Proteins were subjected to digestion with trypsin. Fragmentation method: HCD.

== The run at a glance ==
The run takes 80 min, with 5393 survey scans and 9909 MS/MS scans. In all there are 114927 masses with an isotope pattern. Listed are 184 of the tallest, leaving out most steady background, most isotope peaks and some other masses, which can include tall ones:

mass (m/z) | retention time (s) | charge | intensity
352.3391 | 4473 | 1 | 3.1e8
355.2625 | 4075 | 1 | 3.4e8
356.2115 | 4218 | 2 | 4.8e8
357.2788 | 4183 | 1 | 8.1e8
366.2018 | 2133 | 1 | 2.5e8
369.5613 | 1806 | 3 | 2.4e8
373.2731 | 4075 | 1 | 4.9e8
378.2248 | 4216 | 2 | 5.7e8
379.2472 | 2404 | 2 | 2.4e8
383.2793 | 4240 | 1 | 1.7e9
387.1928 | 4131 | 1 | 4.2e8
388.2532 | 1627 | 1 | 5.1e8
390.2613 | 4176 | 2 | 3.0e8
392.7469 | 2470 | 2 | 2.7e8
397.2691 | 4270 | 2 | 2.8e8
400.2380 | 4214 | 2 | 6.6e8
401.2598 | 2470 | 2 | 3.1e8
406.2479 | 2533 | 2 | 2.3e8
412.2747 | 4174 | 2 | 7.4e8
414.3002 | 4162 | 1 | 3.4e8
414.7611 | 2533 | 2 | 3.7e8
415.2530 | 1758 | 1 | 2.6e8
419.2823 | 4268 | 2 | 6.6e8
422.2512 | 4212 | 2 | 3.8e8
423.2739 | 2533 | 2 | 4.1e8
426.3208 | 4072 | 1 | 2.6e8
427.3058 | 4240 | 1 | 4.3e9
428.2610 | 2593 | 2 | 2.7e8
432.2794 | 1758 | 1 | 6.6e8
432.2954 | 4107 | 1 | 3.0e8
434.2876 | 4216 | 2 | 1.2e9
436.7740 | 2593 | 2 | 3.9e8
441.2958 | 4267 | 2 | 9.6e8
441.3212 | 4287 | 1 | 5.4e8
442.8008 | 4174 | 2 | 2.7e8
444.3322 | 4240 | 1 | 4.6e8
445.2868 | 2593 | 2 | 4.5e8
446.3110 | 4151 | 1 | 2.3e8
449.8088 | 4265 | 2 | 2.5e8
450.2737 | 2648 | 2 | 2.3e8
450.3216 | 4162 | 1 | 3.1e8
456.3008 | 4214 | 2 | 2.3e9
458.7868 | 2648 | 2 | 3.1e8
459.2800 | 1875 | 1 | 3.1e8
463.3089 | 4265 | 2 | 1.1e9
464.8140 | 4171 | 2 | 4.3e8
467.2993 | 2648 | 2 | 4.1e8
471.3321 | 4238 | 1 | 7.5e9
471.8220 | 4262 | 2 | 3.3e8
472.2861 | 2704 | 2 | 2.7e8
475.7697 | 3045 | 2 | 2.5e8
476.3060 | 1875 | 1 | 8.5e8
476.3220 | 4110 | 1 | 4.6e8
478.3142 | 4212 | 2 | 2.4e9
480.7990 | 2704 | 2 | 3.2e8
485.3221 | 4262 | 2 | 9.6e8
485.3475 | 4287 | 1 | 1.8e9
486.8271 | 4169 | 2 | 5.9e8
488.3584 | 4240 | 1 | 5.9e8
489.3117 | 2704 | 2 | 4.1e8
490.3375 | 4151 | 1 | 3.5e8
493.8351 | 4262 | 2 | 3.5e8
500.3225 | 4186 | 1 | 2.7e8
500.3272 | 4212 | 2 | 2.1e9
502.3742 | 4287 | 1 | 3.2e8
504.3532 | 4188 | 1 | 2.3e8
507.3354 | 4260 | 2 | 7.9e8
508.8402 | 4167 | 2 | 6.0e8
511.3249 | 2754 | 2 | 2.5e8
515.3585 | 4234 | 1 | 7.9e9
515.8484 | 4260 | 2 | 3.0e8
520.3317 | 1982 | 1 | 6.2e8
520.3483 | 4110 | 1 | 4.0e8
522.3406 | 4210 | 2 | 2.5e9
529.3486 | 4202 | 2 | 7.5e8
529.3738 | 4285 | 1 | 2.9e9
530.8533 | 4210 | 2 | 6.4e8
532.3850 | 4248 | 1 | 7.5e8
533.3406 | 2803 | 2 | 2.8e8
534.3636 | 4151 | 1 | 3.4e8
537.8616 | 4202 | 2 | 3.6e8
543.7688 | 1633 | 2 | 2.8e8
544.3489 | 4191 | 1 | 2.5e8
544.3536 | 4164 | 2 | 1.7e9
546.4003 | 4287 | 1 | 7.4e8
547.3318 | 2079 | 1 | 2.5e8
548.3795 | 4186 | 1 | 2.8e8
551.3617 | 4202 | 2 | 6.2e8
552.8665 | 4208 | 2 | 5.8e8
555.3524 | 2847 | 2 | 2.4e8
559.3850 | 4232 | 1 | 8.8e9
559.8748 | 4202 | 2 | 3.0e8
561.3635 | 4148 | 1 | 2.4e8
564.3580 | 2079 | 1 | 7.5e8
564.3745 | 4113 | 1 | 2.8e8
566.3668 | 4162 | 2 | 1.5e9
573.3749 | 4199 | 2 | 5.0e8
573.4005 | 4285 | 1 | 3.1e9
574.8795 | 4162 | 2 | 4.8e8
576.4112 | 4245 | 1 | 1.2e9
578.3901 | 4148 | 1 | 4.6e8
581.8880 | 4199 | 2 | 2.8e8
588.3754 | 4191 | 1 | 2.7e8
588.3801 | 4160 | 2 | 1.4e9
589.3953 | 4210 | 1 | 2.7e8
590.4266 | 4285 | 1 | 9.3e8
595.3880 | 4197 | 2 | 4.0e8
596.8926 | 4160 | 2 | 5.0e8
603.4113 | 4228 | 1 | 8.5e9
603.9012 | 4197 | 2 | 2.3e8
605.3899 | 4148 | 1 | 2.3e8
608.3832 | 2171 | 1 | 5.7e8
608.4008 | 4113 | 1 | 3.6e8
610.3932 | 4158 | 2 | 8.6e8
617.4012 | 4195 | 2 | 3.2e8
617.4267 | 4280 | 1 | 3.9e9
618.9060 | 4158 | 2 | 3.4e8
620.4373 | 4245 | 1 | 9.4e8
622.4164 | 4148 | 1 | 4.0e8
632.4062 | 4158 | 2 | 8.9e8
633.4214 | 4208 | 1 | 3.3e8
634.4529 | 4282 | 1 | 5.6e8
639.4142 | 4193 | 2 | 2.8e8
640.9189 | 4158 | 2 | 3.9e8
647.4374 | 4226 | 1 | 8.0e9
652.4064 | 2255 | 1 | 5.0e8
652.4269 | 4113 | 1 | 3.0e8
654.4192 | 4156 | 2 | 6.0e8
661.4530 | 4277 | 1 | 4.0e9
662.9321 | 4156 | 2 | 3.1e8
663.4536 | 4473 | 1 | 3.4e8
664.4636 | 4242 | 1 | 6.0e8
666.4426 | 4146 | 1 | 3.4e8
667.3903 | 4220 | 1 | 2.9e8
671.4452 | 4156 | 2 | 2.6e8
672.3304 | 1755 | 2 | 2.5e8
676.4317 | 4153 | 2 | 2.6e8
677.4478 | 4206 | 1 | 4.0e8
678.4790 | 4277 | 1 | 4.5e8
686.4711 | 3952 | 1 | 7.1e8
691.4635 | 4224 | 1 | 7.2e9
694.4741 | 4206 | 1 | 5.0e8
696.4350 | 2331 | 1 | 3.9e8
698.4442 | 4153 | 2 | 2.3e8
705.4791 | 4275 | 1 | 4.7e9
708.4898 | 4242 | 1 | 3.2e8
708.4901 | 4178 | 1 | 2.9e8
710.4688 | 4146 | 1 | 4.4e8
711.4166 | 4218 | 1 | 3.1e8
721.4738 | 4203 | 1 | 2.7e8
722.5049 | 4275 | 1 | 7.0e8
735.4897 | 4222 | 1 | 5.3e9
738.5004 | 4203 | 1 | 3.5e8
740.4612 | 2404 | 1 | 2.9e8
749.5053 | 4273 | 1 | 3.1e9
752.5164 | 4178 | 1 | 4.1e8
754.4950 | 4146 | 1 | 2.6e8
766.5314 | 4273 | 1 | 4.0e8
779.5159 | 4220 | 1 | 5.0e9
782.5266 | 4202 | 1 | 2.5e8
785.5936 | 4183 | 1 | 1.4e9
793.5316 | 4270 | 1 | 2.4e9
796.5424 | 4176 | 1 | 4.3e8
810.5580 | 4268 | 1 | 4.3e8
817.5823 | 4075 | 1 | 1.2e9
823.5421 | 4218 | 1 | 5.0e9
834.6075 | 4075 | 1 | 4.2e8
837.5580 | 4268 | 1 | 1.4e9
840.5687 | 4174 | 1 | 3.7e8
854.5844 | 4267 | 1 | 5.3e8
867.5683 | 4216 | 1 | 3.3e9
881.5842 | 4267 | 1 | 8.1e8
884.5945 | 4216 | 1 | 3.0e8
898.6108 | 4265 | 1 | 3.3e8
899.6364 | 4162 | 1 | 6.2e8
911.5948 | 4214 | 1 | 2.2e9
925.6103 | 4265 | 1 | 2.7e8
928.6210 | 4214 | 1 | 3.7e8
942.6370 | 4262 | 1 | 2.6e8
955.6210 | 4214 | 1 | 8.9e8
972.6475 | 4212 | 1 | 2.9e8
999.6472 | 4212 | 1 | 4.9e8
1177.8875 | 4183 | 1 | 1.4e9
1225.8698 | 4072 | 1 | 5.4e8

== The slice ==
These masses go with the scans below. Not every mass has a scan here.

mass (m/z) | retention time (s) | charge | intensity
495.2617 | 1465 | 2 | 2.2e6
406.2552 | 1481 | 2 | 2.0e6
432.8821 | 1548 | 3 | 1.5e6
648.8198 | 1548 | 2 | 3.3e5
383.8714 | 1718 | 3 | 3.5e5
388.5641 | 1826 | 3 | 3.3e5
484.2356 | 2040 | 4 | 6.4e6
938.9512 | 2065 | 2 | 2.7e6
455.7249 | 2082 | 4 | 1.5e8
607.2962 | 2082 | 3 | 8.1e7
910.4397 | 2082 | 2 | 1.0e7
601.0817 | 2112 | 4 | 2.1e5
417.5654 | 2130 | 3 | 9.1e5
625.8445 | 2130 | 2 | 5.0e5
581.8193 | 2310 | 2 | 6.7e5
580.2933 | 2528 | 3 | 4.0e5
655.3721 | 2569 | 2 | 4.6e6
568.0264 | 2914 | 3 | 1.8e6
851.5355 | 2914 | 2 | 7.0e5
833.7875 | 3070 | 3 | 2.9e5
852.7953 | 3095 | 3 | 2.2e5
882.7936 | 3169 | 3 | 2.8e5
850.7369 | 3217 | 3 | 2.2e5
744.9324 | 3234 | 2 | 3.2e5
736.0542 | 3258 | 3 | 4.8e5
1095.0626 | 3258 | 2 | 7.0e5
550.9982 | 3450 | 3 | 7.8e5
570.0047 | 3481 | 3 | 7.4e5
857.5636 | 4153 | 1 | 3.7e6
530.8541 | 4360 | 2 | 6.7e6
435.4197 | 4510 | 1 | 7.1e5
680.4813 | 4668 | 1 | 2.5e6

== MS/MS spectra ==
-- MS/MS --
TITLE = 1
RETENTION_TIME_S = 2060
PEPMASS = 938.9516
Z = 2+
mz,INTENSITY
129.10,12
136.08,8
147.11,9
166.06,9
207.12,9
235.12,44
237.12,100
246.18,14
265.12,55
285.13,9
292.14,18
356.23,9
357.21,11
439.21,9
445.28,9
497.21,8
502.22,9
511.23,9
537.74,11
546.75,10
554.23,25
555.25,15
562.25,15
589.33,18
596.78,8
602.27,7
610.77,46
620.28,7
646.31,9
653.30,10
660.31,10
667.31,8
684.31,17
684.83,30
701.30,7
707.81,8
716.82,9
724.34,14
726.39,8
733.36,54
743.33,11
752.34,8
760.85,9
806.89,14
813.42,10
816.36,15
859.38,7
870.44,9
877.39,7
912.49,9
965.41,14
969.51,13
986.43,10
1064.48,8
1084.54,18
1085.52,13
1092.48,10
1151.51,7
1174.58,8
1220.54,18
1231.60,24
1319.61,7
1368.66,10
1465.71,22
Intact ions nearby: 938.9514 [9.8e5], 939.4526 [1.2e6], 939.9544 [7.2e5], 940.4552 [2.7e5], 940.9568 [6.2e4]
Annotated peaks: 147.11: y1, 246.18: y2, 445.28: y4, 589.33: y6, 726.39: y7, 813.42: y8, 912.49: y9, 1084.54: y10, 1231.60: y11, 1368.66: y12, 1465.71: y13, 733.36: y13²⁺, 806.89: y14²⁺, 265.12: b2, 965.41: b7, 1064.48: b8, 1151.51: b9, 716.82: b12²⁺, 752.34: b13²⁺, 816.36: b14²⁺, 129.10: y1-H2O, 356.23: y3-H2O, 357.21: y3-NH3, 707.81: b12-H2O²⁺, 743.33: b13-H2O²⁺, 237.12: a2, 207.12: int PH-CO, 235.12: int PH, 285.13: int HF, 554.23: int PHFD[+57.0215], 653.30: int PHFD[+57.0215]V, 136.08: imm Y
Peptide call: TYFPHFD[+57.0215]VSHGSAQVK
P(correct): 75%

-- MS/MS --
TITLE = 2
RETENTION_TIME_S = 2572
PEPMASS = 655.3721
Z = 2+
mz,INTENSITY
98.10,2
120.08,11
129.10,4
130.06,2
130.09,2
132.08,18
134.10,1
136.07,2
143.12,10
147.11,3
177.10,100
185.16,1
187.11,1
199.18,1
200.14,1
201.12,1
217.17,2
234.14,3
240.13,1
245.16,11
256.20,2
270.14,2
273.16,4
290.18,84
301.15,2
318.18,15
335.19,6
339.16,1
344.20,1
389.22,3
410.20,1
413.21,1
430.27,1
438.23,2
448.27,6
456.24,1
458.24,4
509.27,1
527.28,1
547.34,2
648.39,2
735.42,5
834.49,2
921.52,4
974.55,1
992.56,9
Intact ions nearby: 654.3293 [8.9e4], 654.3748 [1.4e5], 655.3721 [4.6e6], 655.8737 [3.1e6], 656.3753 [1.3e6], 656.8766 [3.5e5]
Annotated peaks: 147.11: y1, 234.14: y2, 335.19: y3, 448.27: y4, 547.34: y5, 648.39: y6, 735.42: y7, 834.49: y8, 921.52: y9, 992.56: y10, 318.18: b2, 389.22: b3, 129.10: y1-H2O, 130.09: y1-NH3, 430.27: y4-H2O, 974.55: y10-H2O, 458.24: b4-H2O, 177.10: a1, 290.18: a2, 187.11: int SV, 201.12: int TV, 120.08: imm F
Peptide call: [+57.0215]-FLASVSTVLTSK
P(correct): 35%
Lower-ranked matches: [+57.0215]-FIASVSTVLTSK (35%)
Mass alone cannot separate the I and L versions.

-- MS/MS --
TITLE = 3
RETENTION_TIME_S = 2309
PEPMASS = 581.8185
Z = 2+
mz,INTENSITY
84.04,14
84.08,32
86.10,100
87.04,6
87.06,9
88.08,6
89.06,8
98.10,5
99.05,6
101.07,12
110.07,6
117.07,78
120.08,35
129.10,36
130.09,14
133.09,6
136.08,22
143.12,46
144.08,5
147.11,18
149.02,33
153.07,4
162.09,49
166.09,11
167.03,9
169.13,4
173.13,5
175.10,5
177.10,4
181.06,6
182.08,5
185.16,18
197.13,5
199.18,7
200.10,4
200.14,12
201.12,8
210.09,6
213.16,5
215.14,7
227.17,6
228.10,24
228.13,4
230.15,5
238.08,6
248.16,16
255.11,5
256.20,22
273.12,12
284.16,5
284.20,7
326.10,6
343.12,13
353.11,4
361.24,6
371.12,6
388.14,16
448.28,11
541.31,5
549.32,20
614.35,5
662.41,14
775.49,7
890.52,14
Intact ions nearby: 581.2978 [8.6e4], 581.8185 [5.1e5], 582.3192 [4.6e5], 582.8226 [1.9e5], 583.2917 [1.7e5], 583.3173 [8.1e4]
Annotated peaks: 147.11: y1, 248.16: y2, 361.24: y3, 448.28: y4, 549.32: y5, 662.41: y6, 775.49: y7, 890.52: y8, 273.12: b2, 388.14: b3, 129.10: y1-H2O, 130.09: y1-NH3, 230.15: y2-H2O, 255.11: b2-H2O, 371.12: b3-NH3, 117.07: a1, 84.04: imm Q-NH3, 84.08: imm K-NH3, 86.10: imm L/I, 101.07: imm Q
Peptide call: [+57.0215]-SQDLLTSLTK
P(correct): 70%

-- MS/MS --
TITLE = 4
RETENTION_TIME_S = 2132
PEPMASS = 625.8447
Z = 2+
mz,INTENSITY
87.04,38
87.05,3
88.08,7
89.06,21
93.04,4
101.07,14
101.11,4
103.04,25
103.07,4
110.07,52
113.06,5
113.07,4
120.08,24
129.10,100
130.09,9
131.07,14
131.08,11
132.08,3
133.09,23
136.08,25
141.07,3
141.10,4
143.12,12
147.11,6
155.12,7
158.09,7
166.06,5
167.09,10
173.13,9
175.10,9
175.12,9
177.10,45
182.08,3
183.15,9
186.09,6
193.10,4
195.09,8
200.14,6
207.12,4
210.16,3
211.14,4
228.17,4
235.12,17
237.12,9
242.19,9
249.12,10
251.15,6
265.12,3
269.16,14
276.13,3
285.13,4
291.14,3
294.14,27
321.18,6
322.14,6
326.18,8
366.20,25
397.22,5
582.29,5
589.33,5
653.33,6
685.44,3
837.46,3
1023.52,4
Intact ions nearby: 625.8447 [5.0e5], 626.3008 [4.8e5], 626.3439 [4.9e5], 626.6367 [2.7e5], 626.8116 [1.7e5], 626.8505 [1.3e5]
Annotated peaks: 269.16: y2, 326.18: y3, 397.22: y4, 653.33: y7, 837.46: y9, 1023.52: y11, 228.17: b2, 251.15: y2-H2O, 210.16: b2-H2O, 211.14: b2-NH3, 101.11: a1, 87.05: imm N, 110.07: imm H
Peptide call: KVADALANAAGHL
P(correct): 85%

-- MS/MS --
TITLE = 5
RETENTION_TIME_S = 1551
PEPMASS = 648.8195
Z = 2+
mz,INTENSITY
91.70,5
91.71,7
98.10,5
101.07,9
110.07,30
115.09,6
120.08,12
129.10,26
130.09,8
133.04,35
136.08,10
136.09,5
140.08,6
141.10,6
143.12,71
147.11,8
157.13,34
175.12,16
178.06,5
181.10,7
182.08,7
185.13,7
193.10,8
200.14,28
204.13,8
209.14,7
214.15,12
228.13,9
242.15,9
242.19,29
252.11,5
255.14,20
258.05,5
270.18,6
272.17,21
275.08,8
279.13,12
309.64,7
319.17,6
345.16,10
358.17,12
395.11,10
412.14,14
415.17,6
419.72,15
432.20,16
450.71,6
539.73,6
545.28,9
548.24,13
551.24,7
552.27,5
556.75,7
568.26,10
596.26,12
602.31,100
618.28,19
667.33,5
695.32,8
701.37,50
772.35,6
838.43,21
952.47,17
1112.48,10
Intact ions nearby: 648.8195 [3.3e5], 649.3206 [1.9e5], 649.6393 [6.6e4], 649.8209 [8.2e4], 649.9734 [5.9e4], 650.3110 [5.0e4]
Annotated peaks: 175.12: y1, 272.17: y2, 432.20: y3, 545.28: y4, 602.31: y5, 701.37: y6, 838.43: y7, 419.72: y7²⁺, 952.47: y8, 556.75: y9²⁺, 185.13: b2, 345.16: b3, 596.26: b5, 695.32: b6, 255.14: y2-NH3, 415.17: y3-NH3, 548.24: y9-NH3²⁺, 157.13: a2, 568.26: a5, 667.33: a6, 252.11: int NH, 270.18: int VGL, 275.08: int C[+57.0215]N, 412.14: int C[+57.0215]NH, 110.07: imm H, 133.04: imm C(cam)
Peptide call: AIC[+57.0215]NHVGLC[+57.0215]PR
P(correct): 99%

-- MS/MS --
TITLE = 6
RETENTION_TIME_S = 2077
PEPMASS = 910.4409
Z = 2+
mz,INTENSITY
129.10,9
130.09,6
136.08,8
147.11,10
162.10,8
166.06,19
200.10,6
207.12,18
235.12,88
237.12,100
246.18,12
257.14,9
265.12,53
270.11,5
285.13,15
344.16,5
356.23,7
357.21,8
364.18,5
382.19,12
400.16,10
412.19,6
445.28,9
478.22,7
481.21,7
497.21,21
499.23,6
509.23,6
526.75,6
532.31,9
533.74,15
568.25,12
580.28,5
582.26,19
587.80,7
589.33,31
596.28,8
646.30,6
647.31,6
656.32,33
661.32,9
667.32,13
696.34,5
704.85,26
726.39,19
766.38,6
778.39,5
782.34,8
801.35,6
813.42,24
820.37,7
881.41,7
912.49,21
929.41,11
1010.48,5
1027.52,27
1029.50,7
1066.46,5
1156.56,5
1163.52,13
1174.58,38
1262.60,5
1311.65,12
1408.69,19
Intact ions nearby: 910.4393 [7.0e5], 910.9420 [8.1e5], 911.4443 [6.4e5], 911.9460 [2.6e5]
Annotated peaks: 147.11: y1, 246.18: y2, 445.28: y4, 532.31: y5, 589.33: y6, 726.39: y7, 813.42: y8, 912.49: y9, 1027.52: y10, 1174.58: y11, 587.80: y11²⁺, 1311.65: y12, 656.32: y12²⁺, 1408.69: y13, 704.85: y13²⁺, 778.39: y14²⁺, 265.12: b2, 412.19: b3, 646.30: b5, 129.10: y1-H2O, 130.09: y1-NH3, 356.23: y3-H2O, 357.21: y3-NH3, 1010.48: y10-NH3, 1156.56: y11-H2O, 696.34: y13-NH3²⁺, 237.12: a2, 200.10: int AQ, 207.12: int PH-CO, 235.12: int PH, 257.14: int HF-CO, 285.13: int HF, 344.16: int GSAQ, 382.19: int FPH, 400.16: int HFD, 497.21: int PHFD, 499.23: int HFDV, 596.28: int PHFDV, 136.08: imm Y
Peptide call: TYFPHFDVSHGSAQVK
P(correct): 99%

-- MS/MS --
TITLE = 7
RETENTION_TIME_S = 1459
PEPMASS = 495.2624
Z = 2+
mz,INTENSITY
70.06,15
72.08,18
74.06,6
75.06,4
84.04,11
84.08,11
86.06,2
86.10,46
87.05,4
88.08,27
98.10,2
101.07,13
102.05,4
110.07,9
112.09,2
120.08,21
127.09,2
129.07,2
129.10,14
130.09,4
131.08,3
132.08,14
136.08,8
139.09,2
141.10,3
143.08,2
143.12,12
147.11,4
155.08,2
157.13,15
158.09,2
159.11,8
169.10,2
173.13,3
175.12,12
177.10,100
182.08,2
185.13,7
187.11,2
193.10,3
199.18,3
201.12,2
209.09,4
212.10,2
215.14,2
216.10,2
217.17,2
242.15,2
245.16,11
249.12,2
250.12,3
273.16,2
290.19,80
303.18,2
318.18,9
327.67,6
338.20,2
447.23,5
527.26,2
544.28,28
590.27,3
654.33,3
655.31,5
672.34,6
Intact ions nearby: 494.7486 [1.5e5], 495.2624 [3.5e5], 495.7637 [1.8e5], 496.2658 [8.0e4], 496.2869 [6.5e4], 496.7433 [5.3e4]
Annotated peaks: 175.12: y1, 303.18: y2, 447.23: y4, 544.28: y5, 672.34: y6, 318.18: b2, 158.09: y1-NH3, 527.26: y5-NH3, 654.33: y6-H2O, 655.31: y6-NH3, 327.67: y6-H2O²⁺, 177.10: a1, 290.19: a2, 127.09: int PG-CO, 155.08: int PG, 216.10: int SQ, 242.15: int LQ, 70.06: imm P, 84.04: imm Q-NH3, 86.10: imm L/I, 101.07: imm Q, 112.09: imm R-NH3, 120.08: imm F
Peptide call: [+57.0215]-FLQPGSQR
P(correct): 70%

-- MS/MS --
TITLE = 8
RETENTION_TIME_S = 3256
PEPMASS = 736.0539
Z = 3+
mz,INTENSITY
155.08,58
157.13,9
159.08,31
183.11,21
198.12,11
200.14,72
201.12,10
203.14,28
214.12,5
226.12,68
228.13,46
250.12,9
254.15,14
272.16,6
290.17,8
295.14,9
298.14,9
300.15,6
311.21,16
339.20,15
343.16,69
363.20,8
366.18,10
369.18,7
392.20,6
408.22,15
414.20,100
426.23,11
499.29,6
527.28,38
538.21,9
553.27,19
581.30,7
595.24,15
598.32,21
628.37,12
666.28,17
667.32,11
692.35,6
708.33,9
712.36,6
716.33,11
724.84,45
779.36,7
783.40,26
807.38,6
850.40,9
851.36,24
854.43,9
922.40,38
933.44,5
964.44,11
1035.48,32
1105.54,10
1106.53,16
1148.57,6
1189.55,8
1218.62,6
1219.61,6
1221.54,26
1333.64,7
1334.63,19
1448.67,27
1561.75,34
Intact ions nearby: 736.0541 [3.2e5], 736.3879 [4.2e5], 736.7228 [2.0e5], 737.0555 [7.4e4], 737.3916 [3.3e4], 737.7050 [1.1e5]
Annotated peaks: no ion series assigned
Peptide call: no peptide assigned

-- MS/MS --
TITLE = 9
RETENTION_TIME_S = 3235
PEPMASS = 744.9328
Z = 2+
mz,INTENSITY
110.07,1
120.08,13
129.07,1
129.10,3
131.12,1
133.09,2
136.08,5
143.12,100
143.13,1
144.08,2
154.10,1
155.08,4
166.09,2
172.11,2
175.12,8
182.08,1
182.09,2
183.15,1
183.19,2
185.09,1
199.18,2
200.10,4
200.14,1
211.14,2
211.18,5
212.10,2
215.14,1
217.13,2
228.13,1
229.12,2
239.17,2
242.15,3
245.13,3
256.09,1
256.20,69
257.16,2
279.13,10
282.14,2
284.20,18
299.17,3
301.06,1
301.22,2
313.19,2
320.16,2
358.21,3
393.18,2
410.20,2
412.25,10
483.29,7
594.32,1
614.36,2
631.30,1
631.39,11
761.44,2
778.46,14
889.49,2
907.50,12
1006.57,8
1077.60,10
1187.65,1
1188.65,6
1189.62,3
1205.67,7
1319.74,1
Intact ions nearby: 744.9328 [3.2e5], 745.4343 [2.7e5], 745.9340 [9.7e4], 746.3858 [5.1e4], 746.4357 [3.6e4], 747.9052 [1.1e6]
Annotated peaks: 175.12: y1, 631.39: y5, 778.46: y6, 907.50: y7, 1006.57: y8, 1077.60: y9, 1205.67: y10, 284.20: b2, 412.25: b3, 483.29: b4, 257.16: y2-NH3, 761.44: y6-NH3, 889.49: y7-H2O, 1187.65: y10-H2O, 594.32: y10-H2O²⁺, 143.12: a1, 256.20: a2, 172.11: int QA-CO, 200.10: int QA, 217.13: int FP-CO, 229.12: int VE, 242.15: int LQ, 245.13: int FP, 299.17: int QAV, 313.19: int LQA, 358.21: int PFL, 120.08: imm F
Peptide call: [+57.0215]-ILQAVEFPFLVR
P(correct): 70%

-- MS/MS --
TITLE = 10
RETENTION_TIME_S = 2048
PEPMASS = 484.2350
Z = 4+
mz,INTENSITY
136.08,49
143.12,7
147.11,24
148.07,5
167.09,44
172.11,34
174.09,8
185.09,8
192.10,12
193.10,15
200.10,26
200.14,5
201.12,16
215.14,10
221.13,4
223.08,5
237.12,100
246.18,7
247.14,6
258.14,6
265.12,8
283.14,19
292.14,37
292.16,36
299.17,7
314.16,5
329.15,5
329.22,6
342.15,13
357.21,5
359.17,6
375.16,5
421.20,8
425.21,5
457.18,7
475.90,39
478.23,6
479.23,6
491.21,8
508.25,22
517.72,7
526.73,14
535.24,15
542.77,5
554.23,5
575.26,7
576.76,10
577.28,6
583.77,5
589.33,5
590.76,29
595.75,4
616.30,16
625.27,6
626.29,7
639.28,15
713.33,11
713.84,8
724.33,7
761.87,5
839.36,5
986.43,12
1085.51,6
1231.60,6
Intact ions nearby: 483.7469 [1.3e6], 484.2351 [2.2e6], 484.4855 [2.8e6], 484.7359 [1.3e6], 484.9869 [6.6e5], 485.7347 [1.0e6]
Annotated peaks: 589.33: y6, 542.77: y11²⁺, 1231.60: y12, 616.30: y12²⁺, 475.90: y13³⁺, 761.87: y14²⁺, 508.25: y14³⁺, 265.12: b2, 237.12: a2, 299.17: int AQV, 457.18: int H[+57.0215]FD, 554.23: int PH[+57.0215]FD, 136.08: imm Y
Peptide call: TYFPH[+57.0215]FDVSHGSAQVKG
P(correct): 35%

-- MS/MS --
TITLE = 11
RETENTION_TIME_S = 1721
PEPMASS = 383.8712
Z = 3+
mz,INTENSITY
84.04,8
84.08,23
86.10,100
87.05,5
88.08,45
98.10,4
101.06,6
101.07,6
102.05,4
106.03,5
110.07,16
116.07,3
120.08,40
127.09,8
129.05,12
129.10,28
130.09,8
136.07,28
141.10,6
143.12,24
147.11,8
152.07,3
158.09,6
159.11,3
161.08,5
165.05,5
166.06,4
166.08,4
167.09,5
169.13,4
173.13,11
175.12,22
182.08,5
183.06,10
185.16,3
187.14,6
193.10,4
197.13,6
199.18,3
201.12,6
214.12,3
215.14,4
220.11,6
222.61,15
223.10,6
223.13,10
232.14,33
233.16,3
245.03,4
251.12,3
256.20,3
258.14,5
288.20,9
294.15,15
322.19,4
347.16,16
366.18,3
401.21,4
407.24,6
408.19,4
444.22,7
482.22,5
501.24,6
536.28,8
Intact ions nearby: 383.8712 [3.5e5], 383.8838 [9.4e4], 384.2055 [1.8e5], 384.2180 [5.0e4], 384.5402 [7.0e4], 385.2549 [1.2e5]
Annotated peaks: 175.12: y1, 232.14: y2, 347.16: y3, 444.22: y4, 222.61: y4²⁺, 501.24: y5, 251.12: y5²⁺, 294.15: b2, 407.24: b3, 536.28: b4, 158.09: y1-NH3, 129.10: a1, 84.04: imm E-H2O, 86.10: imm L/I, 102.05: imm E, 110.07: imm H
Peptide call: [+57.0215]-VHIEIGPDGR
P(correct): 60%
Lower-ranked matches: VH[+57.0215]IEIGPDGR (15%)
Same sequence; the site is what is uncertain.

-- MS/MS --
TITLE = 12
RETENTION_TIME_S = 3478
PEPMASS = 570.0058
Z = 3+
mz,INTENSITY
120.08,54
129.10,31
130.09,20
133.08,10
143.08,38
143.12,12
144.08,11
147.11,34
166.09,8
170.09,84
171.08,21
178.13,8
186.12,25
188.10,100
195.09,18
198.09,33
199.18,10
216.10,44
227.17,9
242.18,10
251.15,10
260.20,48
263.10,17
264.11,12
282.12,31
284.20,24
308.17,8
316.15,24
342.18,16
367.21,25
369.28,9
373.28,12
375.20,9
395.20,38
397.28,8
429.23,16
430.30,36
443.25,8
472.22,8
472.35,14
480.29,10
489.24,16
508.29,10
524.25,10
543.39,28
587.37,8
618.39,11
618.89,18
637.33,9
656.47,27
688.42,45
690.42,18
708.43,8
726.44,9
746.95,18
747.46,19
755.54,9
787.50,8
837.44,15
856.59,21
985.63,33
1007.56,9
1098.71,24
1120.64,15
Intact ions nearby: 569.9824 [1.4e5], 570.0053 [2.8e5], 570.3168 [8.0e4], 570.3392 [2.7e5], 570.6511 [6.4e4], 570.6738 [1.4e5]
Annotated peaks: 147.11: y1, 260.20: y2, 373.28: y3, 430.30: y4, 543.39: y5, 656.47: y6, 755.54: y7, 856.59: y8, 985.63: y9, 1098.71: y10, 618.39: y11²⁺, 690.42: y13²⁺, 746.95: y14²⁺, 216.10: b2, 129.10: y1-H2O, 130.09: y1-NH3, 242.18: y2-H2O, 198.09: b2-H2O, 188.10: a2, 264.11: int SGH-H2O, 282.12: int SGH, 284.20: int ILG, 308.17: int GHL, 395.20: int LSGH, 397.28: int ILGL, 443.25: int LETV, 747.46: y14²⁺ M+1
Peptide call: [+57.0215]-SALSGHLETVILGLLK
P(correct): 75%

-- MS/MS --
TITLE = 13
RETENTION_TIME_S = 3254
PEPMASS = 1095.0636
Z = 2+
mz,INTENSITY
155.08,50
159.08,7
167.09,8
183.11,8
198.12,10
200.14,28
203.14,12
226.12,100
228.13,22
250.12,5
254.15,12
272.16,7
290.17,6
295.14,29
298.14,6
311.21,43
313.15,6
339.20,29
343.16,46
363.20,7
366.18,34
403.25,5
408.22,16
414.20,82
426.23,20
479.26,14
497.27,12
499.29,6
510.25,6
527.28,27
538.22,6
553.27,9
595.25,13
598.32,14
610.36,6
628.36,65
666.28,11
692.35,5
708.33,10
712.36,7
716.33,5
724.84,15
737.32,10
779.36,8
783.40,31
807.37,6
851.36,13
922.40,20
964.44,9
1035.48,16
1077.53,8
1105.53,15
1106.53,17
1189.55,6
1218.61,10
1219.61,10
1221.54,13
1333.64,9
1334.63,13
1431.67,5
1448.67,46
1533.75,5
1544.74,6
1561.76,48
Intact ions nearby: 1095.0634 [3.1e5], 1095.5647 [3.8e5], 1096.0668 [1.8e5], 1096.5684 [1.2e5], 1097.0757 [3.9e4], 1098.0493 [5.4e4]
Annotated peaks: no ion series assigned
Peptide call: none found

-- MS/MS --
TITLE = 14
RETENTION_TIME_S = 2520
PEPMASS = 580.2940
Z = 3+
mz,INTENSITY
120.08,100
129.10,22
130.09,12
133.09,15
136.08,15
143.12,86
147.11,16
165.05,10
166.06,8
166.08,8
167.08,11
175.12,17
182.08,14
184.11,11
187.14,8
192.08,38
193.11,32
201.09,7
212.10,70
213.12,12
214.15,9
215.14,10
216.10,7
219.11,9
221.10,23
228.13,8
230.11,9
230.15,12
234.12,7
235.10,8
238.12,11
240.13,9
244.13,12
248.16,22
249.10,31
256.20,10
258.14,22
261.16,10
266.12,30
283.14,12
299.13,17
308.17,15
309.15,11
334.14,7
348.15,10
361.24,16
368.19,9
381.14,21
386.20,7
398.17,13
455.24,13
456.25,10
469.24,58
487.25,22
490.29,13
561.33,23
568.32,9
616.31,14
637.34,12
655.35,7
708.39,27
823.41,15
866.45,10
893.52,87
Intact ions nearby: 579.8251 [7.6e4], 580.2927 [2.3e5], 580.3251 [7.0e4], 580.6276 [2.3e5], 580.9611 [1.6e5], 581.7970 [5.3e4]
Annotated peaks: 147.11: y1, 248.16: y2, 361.24: y3, 490.29: y4, 561.33: y5, 708.39: y6, 823.41: y7, 258.14: b2, 386.20: b3, 487.25: b4, 129.10: y1-H2O, 130.09: y1-NH3, 240.13: b2-H2O, 368.19: b3-H2O, 469.24: b4-H2O, 616.31: b5-H2O, 143.12: a1, 230.15: a2, 283.14: int PNA, 334.14: int ADF, 348.15: int FAE, 398.17: int PNAD, 120.08: imm F
Peptide call: [+57.0215]-LSQTFPNADFAEITK
P(correct): 70%

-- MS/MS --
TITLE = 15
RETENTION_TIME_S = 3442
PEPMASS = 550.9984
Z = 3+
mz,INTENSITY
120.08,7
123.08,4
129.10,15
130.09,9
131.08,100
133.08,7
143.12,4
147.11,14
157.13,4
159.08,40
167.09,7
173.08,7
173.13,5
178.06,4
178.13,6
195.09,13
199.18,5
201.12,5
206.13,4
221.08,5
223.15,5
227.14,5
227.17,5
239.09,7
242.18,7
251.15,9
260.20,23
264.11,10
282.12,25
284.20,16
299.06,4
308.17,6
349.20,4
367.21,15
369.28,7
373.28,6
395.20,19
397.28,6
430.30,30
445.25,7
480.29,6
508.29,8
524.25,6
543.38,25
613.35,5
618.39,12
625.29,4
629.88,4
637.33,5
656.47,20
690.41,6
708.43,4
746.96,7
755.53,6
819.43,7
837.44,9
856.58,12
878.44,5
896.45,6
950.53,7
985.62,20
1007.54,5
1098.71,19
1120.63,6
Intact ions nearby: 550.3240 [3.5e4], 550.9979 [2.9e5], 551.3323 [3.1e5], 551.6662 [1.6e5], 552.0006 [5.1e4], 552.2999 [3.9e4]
Annotated peaks: 147.11: y1, 260.20: y2, 373.28: y3, 430.30: y4, 543.38: y5, 656.47: y6, 755.53: y7, 856.58: y8, 985.62: y9, 1098.71: y10, 618.39: y11²⁺, 690.41: y13²⁺, 746.96: y14²⁺, 159.08: b2, 896.45: b9, 129.10: y1-H2O, 130.09: y1-NH3, 242.18: y2-H2O, 878.44: b9-H2O, 131.08: a2, 167.09: int GH-CO, 173.13: int LS-CO, 195.09: int GH, 199.18: int IL-CO, 201.12: int LS, 223.15: int HL-CO, 227.17: int IL, 251.15: int HL, 264.11: int SGH-H2O, 282.12: int SGH, 284.20: int ILG, 308.17: int GHL, 395.20: int LSGH, 397.28: int ILGL
Peptide call: SALSGHLETVILGLLK
P(correct): 99%

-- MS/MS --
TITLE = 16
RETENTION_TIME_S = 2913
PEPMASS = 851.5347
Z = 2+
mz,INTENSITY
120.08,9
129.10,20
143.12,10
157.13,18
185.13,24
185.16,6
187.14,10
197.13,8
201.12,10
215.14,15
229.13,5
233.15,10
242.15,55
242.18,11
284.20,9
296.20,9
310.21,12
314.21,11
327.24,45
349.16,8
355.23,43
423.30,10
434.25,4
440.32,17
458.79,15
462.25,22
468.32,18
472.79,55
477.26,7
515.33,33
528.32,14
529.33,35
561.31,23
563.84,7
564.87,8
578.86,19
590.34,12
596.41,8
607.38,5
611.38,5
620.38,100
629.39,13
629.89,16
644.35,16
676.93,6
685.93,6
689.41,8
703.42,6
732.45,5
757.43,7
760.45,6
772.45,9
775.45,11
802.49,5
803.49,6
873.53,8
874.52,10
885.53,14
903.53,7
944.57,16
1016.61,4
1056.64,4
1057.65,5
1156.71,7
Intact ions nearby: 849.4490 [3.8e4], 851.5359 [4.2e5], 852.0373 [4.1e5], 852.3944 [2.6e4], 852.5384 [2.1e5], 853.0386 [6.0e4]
Annotated peaks: 233.15: y2, 185.13: b2, 242.15: b3, 355.23: b4, 468.32: b5, 596.41: b6, 944.57: b10, 472.79: b10²⁺, 1057.65: b11, 529.33: b11²⁺, 1156.71: b12, 578.86: b12²⁺, 629.39: b13²⁺, 685.93: b14²⁺, 215.14: y2-H2O, 314.21: y3-H2O, 620.38: b13-H2O²⁺, 676.93: b14-H2O²⁺, 157.13: a2, 327.24: a4, 440.32: a5, 201.12: int VT, 242.18: int LK, 284.20: int GLL, 349.16: int PGGH, 462.25: int PGGHL, 561.31: int PGGHLV, 629.89: b13²⁺ M+1
Peptide call: LAGLLKPGGHLVTLVTL
P(correct): 99%

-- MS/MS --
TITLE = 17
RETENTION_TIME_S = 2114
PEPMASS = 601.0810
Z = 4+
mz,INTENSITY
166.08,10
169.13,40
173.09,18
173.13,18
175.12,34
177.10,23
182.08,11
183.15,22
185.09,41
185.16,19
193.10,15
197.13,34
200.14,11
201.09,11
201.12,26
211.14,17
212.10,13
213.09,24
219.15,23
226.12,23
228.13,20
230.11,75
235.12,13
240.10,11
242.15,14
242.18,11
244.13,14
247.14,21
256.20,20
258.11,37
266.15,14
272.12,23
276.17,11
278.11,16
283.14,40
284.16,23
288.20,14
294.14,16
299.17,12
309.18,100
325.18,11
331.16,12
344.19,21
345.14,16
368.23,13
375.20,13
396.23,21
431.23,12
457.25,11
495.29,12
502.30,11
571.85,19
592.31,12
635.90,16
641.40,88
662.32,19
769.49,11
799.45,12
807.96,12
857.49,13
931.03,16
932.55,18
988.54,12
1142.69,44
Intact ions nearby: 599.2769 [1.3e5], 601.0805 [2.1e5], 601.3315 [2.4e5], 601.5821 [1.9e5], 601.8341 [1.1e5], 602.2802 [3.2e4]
Annotated peaks: 641.40: y6, 769.49: y7, 932.55: y8, 1142.69: y10, 571.85: y10²⁺, 635.90: y11²⁺, 807.96: y14²⁺, 857.49: y15²⁺, 931.03: y16²⁺, 258.11: b2, 345.14: b3, 799.45: y14-NH3²⁺, 240.10: b2-H2O, 230.11: a2, 266.15: int SPV-H2O, 283.14: int PGQ, 284.16: int SPV, 299.17: int GQI, 344.19: int PVF, 375.20: int FVQ, 431.23: int SPVF, 495.29: int PGQIV, 502.30: int KPIY
Peptide call: [+57.0215]-AESPVFVQTDKPIYKPGQIVK
P(correct): 55%
Lower-ranked matches: AE[+57.0215]SPVFVQTDKPIYKPGQIVK (10%)
Same sequence; the site is what is uncertain.

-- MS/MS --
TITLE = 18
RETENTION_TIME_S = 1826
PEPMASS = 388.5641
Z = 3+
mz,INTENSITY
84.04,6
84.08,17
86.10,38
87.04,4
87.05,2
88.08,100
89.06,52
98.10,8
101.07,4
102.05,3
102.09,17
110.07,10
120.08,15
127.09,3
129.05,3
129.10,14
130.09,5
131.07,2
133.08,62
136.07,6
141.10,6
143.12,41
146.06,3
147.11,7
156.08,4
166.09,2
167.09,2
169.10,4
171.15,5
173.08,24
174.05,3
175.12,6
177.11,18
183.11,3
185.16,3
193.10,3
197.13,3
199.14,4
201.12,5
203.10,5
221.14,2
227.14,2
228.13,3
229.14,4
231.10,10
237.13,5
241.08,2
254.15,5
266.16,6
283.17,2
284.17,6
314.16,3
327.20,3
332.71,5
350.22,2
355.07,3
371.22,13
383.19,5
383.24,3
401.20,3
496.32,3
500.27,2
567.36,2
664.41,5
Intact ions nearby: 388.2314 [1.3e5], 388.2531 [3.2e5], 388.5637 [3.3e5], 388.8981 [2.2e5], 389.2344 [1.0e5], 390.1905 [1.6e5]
Annotated peaks: 147.11: y1, 284.17: y2, 383.24: y3, 496.32: y4, 567.36: y5, 664.41: y6, 332.71: y6²⁺, 401.20: b3, 500.27: b4, 129.10: y1-H2O, 130.09: y1-NH3, 266.16: y2-H2O, 254.15: b2-H2O, 383.19: b3-H2O, 143.12: a1, 350.22: int LVH, 84.04: imm E-H2O, 84.08: imm K-NH3, 86.10: imm L/I, 102.05: imm E, 110.07: imm H
Peptide call: [+57.0215]-LTEVPALVHK
P(correct): 70%

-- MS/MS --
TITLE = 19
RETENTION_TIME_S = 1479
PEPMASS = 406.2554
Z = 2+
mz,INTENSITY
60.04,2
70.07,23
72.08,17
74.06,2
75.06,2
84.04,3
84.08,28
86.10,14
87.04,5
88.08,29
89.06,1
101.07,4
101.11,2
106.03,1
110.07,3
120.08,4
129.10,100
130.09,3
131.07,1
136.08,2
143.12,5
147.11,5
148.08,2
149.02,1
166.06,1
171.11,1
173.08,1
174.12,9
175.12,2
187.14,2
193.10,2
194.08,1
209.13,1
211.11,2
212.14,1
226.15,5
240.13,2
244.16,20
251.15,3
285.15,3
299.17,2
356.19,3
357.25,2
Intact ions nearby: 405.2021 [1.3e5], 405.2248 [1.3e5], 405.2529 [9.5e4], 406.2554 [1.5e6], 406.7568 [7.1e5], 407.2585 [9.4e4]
Annotated peaks: 147.11: y1, 244.16: y2, 357.25: y3, 285.15: b2, 356.19: b3, 130.09: y1-NH3, 226.15: y2-H2O, 129.10: a1, 143.12: int AV-CO, 171.11: int AV, 299.17: int QAV, 70.07: imm P, 72.08: imm V, 84.04: imm Q-NH3, 84.08: imm K-NH3, 86.10: imm L/I, 101.07: imm Q, 101.11: imm K
Peptide call: [+57.0215]-VQAVIPK
P(correct): 35%

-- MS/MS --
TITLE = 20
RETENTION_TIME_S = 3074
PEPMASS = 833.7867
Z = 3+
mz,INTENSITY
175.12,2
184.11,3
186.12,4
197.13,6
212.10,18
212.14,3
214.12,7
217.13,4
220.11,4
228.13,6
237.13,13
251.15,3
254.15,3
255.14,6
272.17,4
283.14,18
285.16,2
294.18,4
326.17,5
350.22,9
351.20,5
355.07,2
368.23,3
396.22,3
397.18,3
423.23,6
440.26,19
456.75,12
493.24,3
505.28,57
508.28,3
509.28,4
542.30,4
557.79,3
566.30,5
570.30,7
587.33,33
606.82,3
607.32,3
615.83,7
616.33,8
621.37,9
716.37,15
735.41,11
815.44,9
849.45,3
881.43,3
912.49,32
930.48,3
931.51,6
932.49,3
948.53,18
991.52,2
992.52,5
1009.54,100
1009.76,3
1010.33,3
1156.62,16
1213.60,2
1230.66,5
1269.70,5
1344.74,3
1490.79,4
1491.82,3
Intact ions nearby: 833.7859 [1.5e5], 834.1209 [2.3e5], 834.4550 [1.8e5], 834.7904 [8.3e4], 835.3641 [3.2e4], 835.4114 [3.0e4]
Annotated peaks: 175.12: y1, 272.17: y2, 440.26: y4, 587.33: y5, 716.37: y6, 815.44: y7, 912.49: y8, 456.75: y8²⁺, 1009.54: y9, 505.28: y9²⁺, 1156.62: y10, 1269.70: y11, 237.13: b2, 350.22: b3, 508.28: b5, 621.37: b6, 735.41: b7, 948.53: b9, 1230.66: b12, 615.83: b12²⁺, 255.14: y2-NH3, 570.30: y5-NH3, 991.52: y9-H2O, 992.52: y9-NH3, 217.13: b4-H2O²⁺, 931.51: b9-NH3, 606.82: b12-H2O²⁺, 607.32: b12-NH3²⁺, 184.11: int NP-CO, 186.12: int NV-CO, 197.13: int PV, 212.10: int NP, 214.12: int NV, 228.13: int IN, 251.15: int HL, 283.14: int PNA, 285.16: int GIN, 294.18: int PPV, 326.17: int PVE, 396.22: int PNAL, 397.18: int NPNA, 423.23: int PPVE, 616.33: b12²⁺ M+1
Peptide call: VHLTGINVNPNALFPPVEFPAPR
P(correct): 99%

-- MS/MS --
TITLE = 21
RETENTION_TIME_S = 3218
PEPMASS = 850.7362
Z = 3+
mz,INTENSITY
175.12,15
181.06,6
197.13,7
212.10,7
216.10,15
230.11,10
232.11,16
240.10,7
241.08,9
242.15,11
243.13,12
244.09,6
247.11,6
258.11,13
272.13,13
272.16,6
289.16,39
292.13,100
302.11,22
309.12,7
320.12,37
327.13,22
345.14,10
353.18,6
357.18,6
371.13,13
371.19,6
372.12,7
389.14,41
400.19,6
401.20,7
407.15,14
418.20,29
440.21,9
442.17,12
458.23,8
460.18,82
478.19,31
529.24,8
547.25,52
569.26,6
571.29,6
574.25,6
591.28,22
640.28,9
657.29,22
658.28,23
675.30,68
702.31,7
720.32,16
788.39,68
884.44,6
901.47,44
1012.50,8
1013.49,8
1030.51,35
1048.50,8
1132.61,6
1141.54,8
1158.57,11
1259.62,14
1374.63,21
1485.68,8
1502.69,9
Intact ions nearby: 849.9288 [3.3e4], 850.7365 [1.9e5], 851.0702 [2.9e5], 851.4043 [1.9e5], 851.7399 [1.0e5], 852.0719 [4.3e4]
Annotated peaks: 175.12: y1, 289.16: y2, 418.20: y3, 547.25: y4, 675.30: y5, 788.39: y6, 901.47: y7, 1030.51: y8, 1158.57: y9, 1259.62: y10, 1374.63: y11, 1502.69: y12, 320.12: b2, 407.15: b3, 478.19: b4, 591.28: b5, 720.32: b6, 1048.50: b9, 272.13: y2-NH3, 400.19: y3-H2O, 657.29: y5-H2O, 658.28: y5-NH3, 884.44: y7-NH3, 1012.50: y8-H2O, 1013.49: y8-NH3, 1141.54: y9-NH3, 1485.68: y12-NH3, 302.11: b2-H2O, 389.14: b3-H2O, 460.18: b4-H2O, 702.31: b6-H2O, 292.13: a2, 212.10: int TQ-H2O, 216.10: int SQ, 230.11: int TQ, 240.10: int QE-H2O, 242.15: int QL, 243.13: int LE, 244.09: int QD, 258.11: int QE, 272.16: int SAL, 327.13: int ESQ-H2O, 345.14: int ESQ, 353.18: int QEL-H2O, 357.18: int LQD, 371.19: int QEL, 401.20: int SALE
Peptide call: [+57.0215]-DFSALESQLQDTQELLQEENR
P(correct): 75%

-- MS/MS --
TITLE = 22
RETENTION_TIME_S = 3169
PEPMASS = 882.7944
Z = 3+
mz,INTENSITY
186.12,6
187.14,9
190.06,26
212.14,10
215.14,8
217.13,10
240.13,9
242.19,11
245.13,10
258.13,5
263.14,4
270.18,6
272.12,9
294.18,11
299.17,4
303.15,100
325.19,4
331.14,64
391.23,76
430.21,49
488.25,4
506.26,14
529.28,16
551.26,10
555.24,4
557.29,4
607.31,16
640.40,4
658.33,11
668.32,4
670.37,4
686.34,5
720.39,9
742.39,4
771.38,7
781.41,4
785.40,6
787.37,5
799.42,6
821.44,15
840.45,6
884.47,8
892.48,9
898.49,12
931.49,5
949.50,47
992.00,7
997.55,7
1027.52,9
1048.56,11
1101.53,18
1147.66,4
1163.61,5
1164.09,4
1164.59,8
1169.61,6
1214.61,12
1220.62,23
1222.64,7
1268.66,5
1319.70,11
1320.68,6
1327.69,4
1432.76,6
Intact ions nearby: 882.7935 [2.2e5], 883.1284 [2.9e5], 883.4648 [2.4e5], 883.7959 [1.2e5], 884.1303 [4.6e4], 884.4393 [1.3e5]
Annotated peaks: 294.18: y2, 391.23: y3, 506.26: y4, 607.31: y5, 720.39: y6, 821.44: y7, 892.48: y8, 949.50: y9, 1048.56: y10, 1163.61: y11, 1220.62: y12, 1319.70: y13, 1432.76: y14, 331.14: b2, 430.21: b3, 529.28: b4, 658.33: b5, 787.37: b6, 1101.53: b9, 551.26: b9²⁺, 1214.61: b10, 1327.69: b11, 742.39: b13²⁺, 488.25: y4-H2O, 931.49: y9-H2O, 840.45: b15-H2O²⁺, 190.06: a1, 303.15: a2, 186.12: int GK, 187.14: int TI-CO, 215.14: int TI, 217.13: int PF-CO, 245.13: int PF, 270.18: int LVG, 272.12: int VGD
Peptide call: [+57.0215]-C[+57.0215]IVVEEGKEILVGDVGATITDPFK
P(correct): 75%

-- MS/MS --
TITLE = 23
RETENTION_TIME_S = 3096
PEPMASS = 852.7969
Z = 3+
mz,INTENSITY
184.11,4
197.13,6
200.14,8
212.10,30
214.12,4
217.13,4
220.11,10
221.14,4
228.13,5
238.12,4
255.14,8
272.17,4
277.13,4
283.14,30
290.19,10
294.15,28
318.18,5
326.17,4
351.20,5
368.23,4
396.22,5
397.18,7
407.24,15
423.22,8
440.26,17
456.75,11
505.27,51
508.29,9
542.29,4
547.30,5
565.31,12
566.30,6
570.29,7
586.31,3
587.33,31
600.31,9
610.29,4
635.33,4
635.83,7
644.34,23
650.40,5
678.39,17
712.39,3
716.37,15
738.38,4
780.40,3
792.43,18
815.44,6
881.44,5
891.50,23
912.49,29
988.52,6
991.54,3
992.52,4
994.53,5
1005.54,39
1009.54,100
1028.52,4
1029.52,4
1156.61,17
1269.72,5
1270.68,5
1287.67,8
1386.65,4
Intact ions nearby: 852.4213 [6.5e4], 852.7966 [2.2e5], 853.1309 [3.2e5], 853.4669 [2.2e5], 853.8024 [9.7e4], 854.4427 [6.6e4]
Compared with scan 20, the neutral mass is about 57.03 Da heavier. Shared peaks include that scan's y5, y6, y7, y8, y8²⁺, y9, y9²⁺ and y10. Moved by the same mass: scan 20's b3 to 407.24, b5 to 565.31, b6 to 678.39, b7 to 792.43, b9 to 1005.54.
Annotated peaks: 272.17: y2, 440.26: y4, 587.33: y5, 716.37: y6, 815.44: y7, 912.49: y8, 456.75: y8²⁺, 1009.54: y9, 505.27: y9²⁺, 1156.61: y10, 294.15: b2, 407.24: b3, 508.29: b4, 565.31: b5, 678.39: b6, 792.43: b7, 891.50: b8, 1005.54: b9, 1287.67: b12, 644.34: b12²⁺, 255.14: y2-NH3, 991.54: y9-H2O, 570.29: y10-NH3²⁺, 547.30: b5-H2O, 988.52: b9-NH3, 600.31: b11-NH3²⁺, 635.33: b12-H2O²⁺, 635.83: b12-NH3²⁺, 650.40: a6, 184.11: int NP-CO, 197.13: int PV, 200.14: int IN-CO, 212.10: int NP, 214.12: int NV, 228.13: int IN, 283.14: int PNA, 326.17: int PVE, 396.22: int PNAL, 423.22: int PPVE
Peptide call: [+57.0215]-VHLTGINVNPNALFPPVEFPAPR
P(correct): 65%
Lower-ranked matches: VH[+57.0215]LTGINVNPNALFPPVEFPAPR (10%)
Same sequence; the site is what is uncertain.

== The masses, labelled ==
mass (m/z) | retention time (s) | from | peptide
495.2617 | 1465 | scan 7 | [+57.0215]-FLQPGSQR (uncertain)
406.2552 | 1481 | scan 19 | [+57.0215]-VQAVIPK (only a guess)
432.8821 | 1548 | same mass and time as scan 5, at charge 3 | AIC[+57.0215]NHVGLC[+57.0215]PR
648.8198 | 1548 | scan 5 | AIC[+57.0215]NHVGLC[+57.0215]PR
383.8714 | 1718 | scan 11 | [+57.0215]-VHIEIGPDGR (uncertain)
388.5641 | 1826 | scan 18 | [+57.0215]-LTEVPALVHK (uncertain)
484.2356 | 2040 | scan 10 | TYFPH[+57.0215]FDVSHGSAQVKG (only a guess)
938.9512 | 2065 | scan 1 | TYFPHFD[+57.0215]VSHGSAQVK (uncertain)
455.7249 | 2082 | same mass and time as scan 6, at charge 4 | TYFPHFDVSHGSAQVK
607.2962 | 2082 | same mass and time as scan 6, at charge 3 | TYFPHFDVSHGSAQVK
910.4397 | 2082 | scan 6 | TYFPHFDVSHGSAQVK
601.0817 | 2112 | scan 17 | [+57.0215]-AESPVFVQTDKPIYKPGQIVK (uncertain)
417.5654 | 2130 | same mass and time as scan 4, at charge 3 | KVADALANAAGHL
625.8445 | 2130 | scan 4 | KVADALANAAGHL
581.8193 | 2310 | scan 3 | [+57.0215]-SQDLLTSLTK (uncertain)
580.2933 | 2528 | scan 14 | [+57.0215]-LSQTFPNADFAEITK (uncertain)
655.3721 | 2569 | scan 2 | [+57.0215]-FLASVSTVLTSK (only a guess)
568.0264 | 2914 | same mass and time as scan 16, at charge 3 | LAGLLKPGGHLVTLVTL
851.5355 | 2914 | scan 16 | LAGLLKPGGHLVTLVTL
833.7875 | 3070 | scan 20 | VHLTGINVNPNALFPPVEFPAPR
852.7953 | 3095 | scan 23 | [+57.0215]-VHLTGINVNPNALFPPVEFPAPR (uncertain)
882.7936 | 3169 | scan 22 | [+57.0215]-C[+57.0215]IVVEEGKEILVGDVGATITDPFK (uncertain)
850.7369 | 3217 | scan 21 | [+57.0215]-DFSALESQLQDTQELLQEENR (uncertain)
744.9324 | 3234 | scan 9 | [+57.0215]-ILQAVEFPFLVR (uncertain)
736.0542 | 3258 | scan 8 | not assigned
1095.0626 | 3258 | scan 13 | not assigned
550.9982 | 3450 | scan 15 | SALSGHLETVILGLLK
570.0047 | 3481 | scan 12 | [+57.0215]-SALSGHLETVILGLLK (uncertain)
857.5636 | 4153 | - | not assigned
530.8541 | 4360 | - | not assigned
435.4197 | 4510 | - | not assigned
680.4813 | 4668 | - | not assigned